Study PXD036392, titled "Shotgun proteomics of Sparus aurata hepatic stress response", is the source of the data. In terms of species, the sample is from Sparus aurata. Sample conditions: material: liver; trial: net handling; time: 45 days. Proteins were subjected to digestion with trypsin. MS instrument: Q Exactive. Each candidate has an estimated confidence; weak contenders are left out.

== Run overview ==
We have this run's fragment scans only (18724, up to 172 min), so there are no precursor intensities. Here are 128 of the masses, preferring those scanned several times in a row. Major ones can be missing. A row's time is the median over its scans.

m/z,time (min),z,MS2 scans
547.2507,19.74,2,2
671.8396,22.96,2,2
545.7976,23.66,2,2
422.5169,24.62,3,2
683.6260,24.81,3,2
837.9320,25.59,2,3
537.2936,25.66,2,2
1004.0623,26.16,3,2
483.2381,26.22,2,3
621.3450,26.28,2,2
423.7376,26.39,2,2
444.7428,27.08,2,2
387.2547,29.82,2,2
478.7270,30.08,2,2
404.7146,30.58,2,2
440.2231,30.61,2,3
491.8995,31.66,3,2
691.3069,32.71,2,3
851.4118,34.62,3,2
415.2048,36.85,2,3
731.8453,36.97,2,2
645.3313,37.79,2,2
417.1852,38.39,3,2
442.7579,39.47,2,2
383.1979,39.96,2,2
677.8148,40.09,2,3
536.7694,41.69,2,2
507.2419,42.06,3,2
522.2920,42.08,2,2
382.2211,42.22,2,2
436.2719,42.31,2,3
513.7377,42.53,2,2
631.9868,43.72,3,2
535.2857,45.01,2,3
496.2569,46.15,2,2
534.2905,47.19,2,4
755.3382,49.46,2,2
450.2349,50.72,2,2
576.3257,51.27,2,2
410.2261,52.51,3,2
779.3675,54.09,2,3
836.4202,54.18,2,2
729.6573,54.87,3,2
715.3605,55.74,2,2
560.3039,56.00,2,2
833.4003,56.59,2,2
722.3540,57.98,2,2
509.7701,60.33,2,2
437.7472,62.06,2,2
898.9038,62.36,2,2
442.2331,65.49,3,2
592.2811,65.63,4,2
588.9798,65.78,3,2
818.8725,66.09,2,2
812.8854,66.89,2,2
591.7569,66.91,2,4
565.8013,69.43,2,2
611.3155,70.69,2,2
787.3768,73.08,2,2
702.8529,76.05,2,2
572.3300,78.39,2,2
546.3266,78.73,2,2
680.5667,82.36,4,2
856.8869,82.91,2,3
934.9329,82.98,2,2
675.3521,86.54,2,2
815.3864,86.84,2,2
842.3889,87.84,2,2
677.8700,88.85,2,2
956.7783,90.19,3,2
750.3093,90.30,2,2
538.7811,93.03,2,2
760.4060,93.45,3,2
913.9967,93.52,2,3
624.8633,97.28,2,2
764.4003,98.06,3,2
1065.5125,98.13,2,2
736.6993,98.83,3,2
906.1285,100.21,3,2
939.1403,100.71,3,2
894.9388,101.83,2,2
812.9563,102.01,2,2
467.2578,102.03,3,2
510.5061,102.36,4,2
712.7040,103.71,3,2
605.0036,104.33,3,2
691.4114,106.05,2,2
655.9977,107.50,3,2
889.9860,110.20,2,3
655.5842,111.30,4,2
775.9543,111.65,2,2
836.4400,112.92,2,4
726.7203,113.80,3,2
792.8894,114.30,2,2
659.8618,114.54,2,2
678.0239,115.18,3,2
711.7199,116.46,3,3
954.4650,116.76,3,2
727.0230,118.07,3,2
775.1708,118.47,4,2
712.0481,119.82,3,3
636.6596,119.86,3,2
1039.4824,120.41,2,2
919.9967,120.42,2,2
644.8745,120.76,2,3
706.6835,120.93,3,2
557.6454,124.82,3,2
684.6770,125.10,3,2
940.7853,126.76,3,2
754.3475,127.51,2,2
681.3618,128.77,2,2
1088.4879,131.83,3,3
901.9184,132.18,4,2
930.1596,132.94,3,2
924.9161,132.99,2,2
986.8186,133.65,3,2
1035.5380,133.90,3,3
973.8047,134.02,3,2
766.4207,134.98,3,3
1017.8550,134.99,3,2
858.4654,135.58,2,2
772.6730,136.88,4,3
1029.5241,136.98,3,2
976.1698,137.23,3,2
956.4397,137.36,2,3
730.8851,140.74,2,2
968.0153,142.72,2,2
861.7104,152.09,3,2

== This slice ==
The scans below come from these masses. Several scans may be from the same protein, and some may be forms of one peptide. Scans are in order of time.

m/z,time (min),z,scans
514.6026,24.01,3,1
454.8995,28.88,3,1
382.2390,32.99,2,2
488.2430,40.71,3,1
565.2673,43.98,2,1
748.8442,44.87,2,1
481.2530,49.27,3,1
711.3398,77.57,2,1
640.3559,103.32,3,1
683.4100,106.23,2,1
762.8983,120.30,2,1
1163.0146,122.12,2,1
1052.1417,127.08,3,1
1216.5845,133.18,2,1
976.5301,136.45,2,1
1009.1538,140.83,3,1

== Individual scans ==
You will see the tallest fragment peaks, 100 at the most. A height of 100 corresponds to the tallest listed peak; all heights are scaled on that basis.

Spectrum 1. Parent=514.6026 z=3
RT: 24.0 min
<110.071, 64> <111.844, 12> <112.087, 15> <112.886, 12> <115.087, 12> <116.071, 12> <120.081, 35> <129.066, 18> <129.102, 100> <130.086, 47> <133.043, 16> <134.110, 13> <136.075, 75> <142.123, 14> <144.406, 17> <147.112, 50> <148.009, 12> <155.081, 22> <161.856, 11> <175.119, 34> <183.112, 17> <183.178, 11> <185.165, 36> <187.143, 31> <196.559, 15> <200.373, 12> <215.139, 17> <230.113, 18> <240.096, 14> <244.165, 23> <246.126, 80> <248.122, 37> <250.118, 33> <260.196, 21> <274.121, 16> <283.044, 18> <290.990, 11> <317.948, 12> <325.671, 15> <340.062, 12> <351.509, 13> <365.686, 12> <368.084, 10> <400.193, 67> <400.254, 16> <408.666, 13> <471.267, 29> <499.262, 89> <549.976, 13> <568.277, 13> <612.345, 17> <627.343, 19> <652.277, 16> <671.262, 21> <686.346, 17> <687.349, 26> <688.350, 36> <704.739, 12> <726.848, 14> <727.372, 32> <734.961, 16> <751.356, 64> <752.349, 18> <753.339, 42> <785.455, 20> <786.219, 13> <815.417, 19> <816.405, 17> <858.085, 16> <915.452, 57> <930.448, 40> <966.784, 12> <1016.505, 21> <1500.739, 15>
Best match: RGGEVLDSTHTEIK (0.99)
Protein: ATP-dependent clpX-like chaperone, mitochondrial (CLPX, A0A671V6I4)
Interpreted peaks:
110.07: H immonium
112.09: R-NH3 immonium
129.10: y1-H2O
130.09: y1-NH3
147.11: y1
260.20: y2
400.19: b4
471.27: a5
499.26: b5
568.28: b11-H2O(2+)
612.35: b6
627.34: y5
727.37: b7
815.42: y7
915.45: b9
930.45: y8

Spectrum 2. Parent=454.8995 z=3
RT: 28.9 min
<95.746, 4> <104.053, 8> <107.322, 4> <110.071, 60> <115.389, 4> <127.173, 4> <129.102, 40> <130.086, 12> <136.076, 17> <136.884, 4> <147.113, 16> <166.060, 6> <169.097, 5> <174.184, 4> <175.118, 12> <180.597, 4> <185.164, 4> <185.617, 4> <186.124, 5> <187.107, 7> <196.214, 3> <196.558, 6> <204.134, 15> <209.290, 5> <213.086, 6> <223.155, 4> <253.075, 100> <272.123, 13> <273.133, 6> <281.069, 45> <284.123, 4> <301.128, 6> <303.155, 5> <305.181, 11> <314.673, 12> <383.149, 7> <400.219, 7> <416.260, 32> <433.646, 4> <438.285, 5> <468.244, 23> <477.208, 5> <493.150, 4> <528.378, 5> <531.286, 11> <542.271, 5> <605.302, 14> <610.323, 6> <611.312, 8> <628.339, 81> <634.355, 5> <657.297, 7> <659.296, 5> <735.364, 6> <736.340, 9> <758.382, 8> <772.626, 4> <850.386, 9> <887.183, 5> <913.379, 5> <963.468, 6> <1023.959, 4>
Best match: KGDVLNMHYTGK (0.99)
Protein: peptidylprolyl isomerase (FKBP2, A0A671YQ54)
Interpreted peaks:
104.05: M immonium
110.07: H immonium
129.10: y1-H2O
130.09: y1-NH3
136.08: Y immonium
147.11: y1
169.10: b2-NH3
186.12: b2
187.11: y2-NH3
204.13: y2
272.12: int. GDV
284.12: b3-NH3
303.16: y5(2+)
305.18: y3
383.15: int. NMH
400.22: b4
468.24: y4
605.30: y5
610.32: b6-NH3
736.34: y6
758.38: b7
850.39: y7
963.47: y8

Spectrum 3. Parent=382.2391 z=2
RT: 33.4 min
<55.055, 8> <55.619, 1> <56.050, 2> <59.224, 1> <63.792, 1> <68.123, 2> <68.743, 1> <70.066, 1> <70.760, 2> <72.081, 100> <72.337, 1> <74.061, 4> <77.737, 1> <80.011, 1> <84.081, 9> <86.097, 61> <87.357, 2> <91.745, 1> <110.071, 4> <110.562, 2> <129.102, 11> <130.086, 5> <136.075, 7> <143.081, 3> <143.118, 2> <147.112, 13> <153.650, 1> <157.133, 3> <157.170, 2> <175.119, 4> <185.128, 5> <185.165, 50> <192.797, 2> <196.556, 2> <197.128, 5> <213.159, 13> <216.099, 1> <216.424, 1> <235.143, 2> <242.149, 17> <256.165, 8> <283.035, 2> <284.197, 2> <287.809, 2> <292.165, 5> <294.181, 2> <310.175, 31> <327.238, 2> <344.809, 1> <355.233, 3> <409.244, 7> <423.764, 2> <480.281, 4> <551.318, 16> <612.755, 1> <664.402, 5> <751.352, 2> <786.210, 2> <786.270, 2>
Best match: VLAAVYK (0.90)
Protein: Fructose-bisphosphate aldolase B (aldob, P53447)
Interpreted peaks:
72.08: V immonium
84.08: K-NH3 immonium
86.10: L/I immonium
129.10: y1-H2O
130.09: y1-NH3
136.08: Y immonium
143.08: int. AA
147.11: y1
157.13: int. LA-CO
185.13: int. LA
185.17: a2
213.16: b2
242.15: int. AAV
256.17: int. LAA
284.20: b3
292.17: y2-H2O
310.18: y2
327.24: a4
355.23: b4
409.24: y3
480.28: y4
551.32: y5
664.40: y6

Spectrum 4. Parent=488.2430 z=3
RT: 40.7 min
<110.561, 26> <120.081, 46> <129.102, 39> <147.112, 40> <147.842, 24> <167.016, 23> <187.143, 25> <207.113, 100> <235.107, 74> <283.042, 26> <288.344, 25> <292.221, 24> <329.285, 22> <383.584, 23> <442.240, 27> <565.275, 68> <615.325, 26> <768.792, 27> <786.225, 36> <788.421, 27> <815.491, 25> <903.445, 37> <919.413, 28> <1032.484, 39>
Best match: SFVPEDENLREK (0.99)
Protein: Un-named hu7910 (A0A671WG63)
Interpreted peaks:
120.08: F immonium
129.10: y1-H2O
147.11: y1
207.11: a2
235.11: b2
565.28: y9(2+)
788.42: y6
903.45: y7
1032.48: y8

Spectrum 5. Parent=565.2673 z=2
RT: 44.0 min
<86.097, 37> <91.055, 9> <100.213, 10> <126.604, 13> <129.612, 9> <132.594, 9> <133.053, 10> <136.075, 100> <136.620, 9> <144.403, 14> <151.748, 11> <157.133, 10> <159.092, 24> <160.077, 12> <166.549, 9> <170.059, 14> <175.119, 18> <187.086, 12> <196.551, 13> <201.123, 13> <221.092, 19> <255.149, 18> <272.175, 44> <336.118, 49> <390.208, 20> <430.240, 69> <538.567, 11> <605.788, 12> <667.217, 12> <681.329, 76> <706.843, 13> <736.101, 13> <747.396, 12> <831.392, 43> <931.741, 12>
Best match: YGDLGAYGSAR (0.99)
Protein: NADH dehydrogenase [ubiquinone] 1 beta subcomplex subunit 10 (NDUFB10, A0A0F6MWZ7)
Interpreted peaks:
86.10: L/I immonium
136.08: Y immonium
175.12: y1
221.09: b2
336.12: b3
390.21: y4
681.33: y7

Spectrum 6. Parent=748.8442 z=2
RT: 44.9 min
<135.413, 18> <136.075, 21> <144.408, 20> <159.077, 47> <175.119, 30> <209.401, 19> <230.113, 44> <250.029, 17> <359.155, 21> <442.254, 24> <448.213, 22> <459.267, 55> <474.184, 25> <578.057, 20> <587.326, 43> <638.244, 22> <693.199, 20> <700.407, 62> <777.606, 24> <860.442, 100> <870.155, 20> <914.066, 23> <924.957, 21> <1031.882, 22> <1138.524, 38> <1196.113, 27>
Best match: TGAEDYC(+57.02)IQGQVR (0.99)
Protein: Monoacylglycerol lipase ABHD6a (ABHD6a, A0A023I9D3)
Interpreted peaks:
136.08: Y immonium
159.08: b2
175.12: y1
230.11: b3
359.16: b4
459.27: y4
474.18: b5
587.33: y5
700.41: y6
860.44: y7
1138.52: y9

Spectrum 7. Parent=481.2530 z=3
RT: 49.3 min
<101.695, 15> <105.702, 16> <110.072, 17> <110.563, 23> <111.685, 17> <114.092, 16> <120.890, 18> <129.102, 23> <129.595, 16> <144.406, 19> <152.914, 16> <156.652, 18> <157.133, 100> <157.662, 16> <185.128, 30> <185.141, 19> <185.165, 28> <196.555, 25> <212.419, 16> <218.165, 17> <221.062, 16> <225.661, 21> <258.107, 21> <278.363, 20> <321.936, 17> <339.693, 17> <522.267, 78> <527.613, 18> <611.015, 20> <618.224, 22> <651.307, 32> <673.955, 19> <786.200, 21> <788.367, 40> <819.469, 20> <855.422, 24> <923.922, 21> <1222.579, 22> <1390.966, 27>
Best match: AIQEVLHEPSYR (0.90)
Protein: Uncharacterized protein (A0A671VL44)
Interpreted peaks:
110.07: H immonium
157.13: a2
185.13: b2
522.27: y4
651.31: y5
788.37: y6

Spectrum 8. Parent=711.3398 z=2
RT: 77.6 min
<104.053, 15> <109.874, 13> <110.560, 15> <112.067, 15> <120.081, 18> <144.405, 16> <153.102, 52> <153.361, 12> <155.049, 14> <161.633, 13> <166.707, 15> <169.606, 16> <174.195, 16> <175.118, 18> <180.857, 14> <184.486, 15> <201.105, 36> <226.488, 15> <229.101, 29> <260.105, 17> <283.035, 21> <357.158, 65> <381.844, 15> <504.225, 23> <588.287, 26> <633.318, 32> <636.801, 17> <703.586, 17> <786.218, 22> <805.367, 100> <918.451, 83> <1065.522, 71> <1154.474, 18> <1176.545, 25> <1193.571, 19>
Best match: unknown

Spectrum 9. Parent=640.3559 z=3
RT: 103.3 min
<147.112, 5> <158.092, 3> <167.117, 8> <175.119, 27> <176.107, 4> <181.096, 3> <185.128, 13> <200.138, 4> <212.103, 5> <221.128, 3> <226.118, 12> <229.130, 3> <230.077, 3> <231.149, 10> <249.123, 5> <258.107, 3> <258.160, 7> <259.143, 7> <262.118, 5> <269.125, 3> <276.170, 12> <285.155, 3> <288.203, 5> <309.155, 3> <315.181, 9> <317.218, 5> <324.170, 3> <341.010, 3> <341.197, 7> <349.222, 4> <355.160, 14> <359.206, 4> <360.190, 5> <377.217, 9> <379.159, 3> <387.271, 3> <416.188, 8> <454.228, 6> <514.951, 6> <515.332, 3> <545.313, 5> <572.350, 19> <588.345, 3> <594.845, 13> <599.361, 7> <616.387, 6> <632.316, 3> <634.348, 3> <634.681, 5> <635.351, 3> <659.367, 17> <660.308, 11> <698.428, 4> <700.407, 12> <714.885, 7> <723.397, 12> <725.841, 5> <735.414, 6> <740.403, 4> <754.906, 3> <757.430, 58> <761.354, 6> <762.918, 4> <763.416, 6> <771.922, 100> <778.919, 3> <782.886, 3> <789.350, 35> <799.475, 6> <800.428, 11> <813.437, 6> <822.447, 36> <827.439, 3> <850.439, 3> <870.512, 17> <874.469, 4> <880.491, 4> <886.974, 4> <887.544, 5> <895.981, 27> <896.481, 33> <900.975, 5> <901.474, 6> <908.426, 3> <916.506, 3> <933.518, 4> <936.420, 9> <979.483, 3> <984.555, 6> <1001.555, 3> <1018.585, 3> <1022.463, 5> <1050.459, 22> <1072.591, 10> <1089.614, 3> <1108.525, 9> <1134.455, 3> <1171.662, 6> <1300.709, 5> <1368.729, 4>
Best match: KFTPQEVAMATVTALRR (0.99)
Protein: Fructose-bisphosphate aldolase B (aldob, P53447)
Interpreted peaks:
158.09: y1-NH3
175.12: y1
185.13: int. AL
221.13: int. FT-CO
226.12: int. PQ
249.12: int. FT
258.11: int. QE
258.16: b2-H2O
259.14: b2-NH3
276.17: b2
349.22: a3
355.16: int. PQE
359.21: b3-H2O
360.19: b3-NH3
377.22: b3
454.23: int. PQEV
514.95: y14(3+)
545.31: y10(2+)
594.85: y11(2+)
599.36: y5-NH3
616.39: y5
634.35: precursor-H2O(3+)
634.68: precursor-NH3(3+)
659.37: y12(2+)
698.43: y6-NH3
714.89: y13-NH3(2+)
723.40: y13(2+)
762.92: y14-H2O(2+)
763.42: y14-NH3(2+)
771.92: y14(2+)
799.48: y7-NH3
813.44: y15-H2O(2+)
822.45: y15(2+)
870.51: y8-NH3
886.97: y16-H2O(2+)
887.54: y8
895.98: y16(2+)
896.48: y16(2+) isotope
901.47: b8
1001.56: y9-NH3
1018.59: y9
1072.59: y10-NH3
1089.61: y10
1171.66: y11-NH3
1300.71: y12-NH3

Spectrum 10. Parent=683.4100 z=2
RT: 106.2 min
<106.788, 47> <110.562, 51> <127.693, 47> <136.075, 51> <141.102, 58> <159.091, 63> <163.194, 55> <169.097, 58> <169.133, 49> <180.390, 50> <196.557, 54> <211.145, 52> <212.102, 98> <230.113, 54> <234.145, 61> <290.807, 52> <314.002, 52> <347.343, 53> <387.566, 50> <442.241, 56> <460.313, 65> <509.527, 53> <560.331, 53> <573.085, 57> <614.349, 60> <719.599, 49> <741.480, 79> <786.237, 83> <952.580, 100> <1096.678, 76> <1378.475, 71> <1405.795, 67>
Best match: QTALPNPALILSK (0.90)
Protein: NADH dehydrogenase [ubiquinone] 1 beta subcomplex subunit 10 (NDUFB10, A0A0F6MWZ7)
Interpreted peaks:
212.10: b2-H2O
230.11: b2
234.15: y2
460.31: y4
741.48: y7
952.58: y9

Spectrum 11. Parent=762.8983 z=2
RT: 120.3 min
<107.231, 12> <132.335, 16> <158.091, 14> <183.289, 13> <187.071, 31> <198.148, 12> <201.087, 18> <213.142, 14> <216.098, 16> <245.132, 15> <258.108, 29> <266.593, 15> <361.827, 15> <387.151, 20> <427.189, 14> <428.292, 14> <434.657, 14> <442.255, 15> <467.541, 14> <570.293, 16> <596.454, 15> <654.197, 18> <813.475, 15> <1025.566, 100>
Best match: DAAELPDVTPDLLR (0.90)
Protein: Un-named hu7910 (A0A671WG63)
Interpreted peaks:
158.09: y1-NH3
187.07: b2
201.09: int. AE
258.11: b3
387.15: b4
813.48: y7
1025.57: y9

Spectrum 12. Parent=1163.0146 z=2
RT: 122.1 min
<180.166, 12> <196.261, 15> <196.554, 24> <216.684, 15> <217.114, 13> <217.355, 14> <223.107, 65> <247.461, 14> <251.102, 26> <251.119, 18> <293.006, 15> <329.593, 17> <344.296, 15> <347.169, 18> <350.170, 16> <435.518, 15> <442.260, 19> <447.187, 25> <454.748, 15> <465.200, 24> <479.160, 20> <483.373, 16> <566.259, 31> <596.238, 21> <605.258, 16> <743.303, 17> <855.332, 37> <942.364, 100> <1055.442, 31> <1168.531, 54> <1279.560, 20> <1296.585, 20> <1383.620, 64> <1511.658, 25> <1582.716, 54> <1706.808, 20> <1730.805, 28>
Best match: SYVDMFAQSQLLSC(+57.02)ETSC(+57.02)AK (0.75)
Interpreted peaks:
223.11: a2
251.10: b2
347.17: int. FAQ
350.17: b3
447.19: b4-H2O
465.20: b4
566.26: y5
596.24: b5
743.30: b6
855.33: y7
942.36: y8
1055.44: y9
1168.53: y10
1279.56: y11-NH3
1296.59: y11
1383.62: y12
1582.72: y14

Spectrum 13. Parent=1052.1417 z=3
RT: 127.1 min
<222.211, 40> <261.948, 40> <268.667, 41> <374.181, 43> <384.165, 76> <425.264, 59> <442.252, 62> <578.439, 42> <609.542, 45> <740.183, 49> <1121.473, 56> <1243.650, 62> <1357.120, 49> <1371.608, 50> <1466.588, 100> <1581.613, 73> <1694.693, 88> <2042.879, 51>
Best match: GGTWPSAYLSVQNVIDC(+57.02)GGAGSC(+57.02)YGGDHLR (0.60)
Protein: Cathepsin Z (LOC115573294, A0A671VFC2), if the peptide is right
Interpreted peaks:
384.17: b4-H2O
425.26: y3
1121.47: y10
1466.59: y14
1581.61: y15
1694.69: y16

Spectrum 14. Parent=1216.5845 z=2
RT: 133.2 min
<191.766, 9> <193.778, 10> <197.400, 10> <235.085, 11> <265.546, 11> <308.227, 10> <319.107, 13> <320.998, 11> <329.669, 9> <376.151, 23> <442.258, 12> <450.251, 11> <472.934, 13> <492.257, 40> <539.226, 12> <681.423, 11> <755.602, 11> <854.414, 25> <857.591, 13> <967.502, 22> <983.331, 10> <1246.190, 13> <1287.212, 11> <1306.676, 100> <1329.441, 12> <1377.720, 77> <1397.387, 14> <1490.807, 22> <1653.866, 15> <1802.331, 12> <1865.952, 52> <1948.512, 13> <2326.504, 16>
Best match: TFC(+57.02)GTPDYIAPEIIAYQPYGR (0.90)
Protein: Protein kinase C (PRKCA, A0A671UE76)
Interpreted peaks:
319.11: int. C(+57.02)GT
376.15: int. PDY
492.26: y4
854.41: y7
967.50: y8
1306.68: y11
1377.72: y12
1490.81: y13
1653.87: y14
1865.95: y16

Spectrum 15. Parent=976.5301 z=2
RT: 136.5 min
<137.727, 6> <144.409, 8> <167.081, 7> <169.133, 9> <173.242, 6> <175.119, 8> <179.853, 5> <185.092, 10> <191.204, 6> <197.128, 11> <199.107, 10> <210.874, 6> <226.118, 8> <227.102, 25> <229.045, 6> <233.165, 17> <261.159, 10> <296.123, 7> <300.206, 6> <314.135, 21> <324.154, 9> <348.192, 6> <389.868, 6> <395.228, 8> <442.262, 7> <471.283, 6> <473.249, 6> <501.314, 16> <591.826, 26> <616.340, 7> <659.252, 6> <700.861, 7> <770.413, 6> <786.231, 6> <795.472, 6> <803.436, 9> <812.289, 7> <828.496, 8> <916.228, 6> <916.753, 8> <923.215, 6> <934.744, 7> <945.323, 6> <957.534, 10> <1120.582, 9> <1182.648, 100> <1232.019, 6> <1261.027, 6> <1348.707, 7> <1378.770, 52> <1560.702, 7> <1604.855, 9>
Best match: FISPEPVPQEVIDNVIR (0.99)
Protein: iodotyrosine deiodinase (IYD, A0A671WAA7)
Interpreted peaks:
167.08: int. SP-H2O
169.13: int. PV-CO
175.12: y1
185.09: int. SP
197.13: int. PV
199.11: int. PE-CO
226.12: int. PQ
227.10: int. PE
233.17: a2
261.16: b2
296.12: int. SPE-H2O
314.14: int. SPE
324.15: int. PEP
348.19: b3
501.31: y4
591.83: y10(2+)
616.34: y5
770.41: b7
828.50: y7
957.53: y8
1182.65: y10
1378.77: y12
1604.86: y14

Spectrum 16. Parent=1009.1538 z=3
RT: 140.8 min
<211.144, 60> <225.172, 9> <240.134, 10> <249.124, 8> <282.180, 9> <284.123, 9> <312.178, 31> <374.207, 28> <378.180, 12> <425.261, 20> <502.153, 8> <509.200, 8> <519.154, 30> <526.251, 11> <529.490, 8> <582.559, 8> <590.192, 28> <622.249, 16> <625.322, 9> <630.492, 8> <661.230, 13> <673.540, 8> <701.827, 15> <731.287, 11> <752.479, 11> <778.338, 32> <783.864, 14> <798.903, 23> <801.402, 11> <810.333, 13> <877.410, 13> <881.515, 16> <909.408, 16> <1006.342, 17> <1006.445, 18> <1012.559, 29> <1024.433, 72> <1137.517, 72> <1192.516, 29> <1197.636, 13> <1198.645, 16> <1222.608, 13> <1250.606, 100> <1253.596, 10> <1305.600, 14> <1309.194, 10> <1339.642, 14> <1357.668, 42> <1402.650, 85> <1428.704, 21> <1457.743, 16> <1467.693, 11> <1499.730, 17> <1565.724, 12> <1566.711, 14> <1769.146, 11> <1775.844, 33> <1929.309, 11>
Best match: GVHPC(+57.02)MGAVDLIPIYPLGEEVGVEDC(+57.02)AK (0.99)
Protein: Formiminotransferase cyclodeaminase N-terminal like 1 (ftcdnl1, A0A671V7N3)
Interpreted peaks:
211.14: int. IP
374.21: int. PIY
378.18: y3
526.25: int. PLGEE
622.25: y5
625.32: int. PLGEEV
701.83: y13(2+)
778.34: y7
810.33: b8
877.41: y8
909.41: b9
1006.45: y9
1024.43: b10
1137.52: b11
1192.52: y11
1222.61: a12
1250.61: b12
1305.60: y12
1402.65: y13
1565.72: y14
1775.84: y16

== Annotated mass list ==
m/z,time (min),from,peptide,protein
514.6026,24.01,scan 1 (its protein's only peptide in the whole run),RGGEVLDSTHTEIK,CLPX (rests on one peptide)
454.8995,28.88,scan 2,KGDVLNMHYTGK,FKBP2
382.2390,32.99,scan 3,VLAAVYK,aldob
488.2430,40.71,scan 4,SFVPEDENLREK,Un-named hu7910 (A0A671WG63)
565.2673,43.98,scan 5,YGDLGAYGSAR,NDUFB10
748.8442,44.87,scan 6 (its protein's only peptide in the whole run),TGAEDYC(+57.02)IQGQVR,ABHD6a (rests on one peptide)
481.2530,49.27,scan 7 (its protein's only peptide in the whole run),AIQEVLHEPSYR,Uncharacterized protein (A0A671VL44) (rests on one peptide)
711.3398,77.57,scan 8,unlabelled,-
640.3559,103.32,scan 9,KFTPQEVAMATVTALRR,aldob
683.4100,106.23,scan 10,QTALPNPALILSK,NDUFB10
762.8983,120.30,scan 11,DAAELPDVTPDLLR,Un-named hu7910 (A0A671WG63)
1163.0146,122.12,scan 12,SYVDMFAQSQLLSC(+57.02)ETSC(+57.02)AK (uncertain),-
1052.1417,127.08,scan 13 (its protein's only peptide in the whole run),GGTWPSAYLSVQNVIDC(+57.02)GGAGSC(+57.02)YGGDHLR (uncertain),"Cathepsin Z (A0A671VFC2), if the peptide is right (rests on one peptide)"
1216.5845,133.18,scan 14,TFC(+57.02)GTPDYIAPEIIAYQPYGR,PRKCA
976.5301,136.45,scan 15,FISPEPVPQEVIDNVIR,IYD
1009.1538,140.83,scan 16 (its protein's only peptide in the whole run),GVHPC(+57.02)MGAVDLIPIYPLGEEVGVEDC(+57.02)AK,ftcdnl1 (rests on one peptide)

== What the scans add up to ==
- Scans 3 and 9: 2 peptides of Fructose-bisphosphate aldolase B (aldob, P53447). These scans cover residues 209-215 and 243-259 of its 364 residues.
- Scans 4 and 11: 2 peptides of Un-named hu7910 (A0A671WG63). These scans cover residues 402-415 and 606-617 of its 753 residues.
- Scans 5 and 10: 2 peptides of NADH dehydrogenase [ubiquinone] 1 beta subcomplex subunit 10 (NDUFB10, A0A0F6MWZ7). These scans cover residues 23-35 and 143-153 of its 171 residues.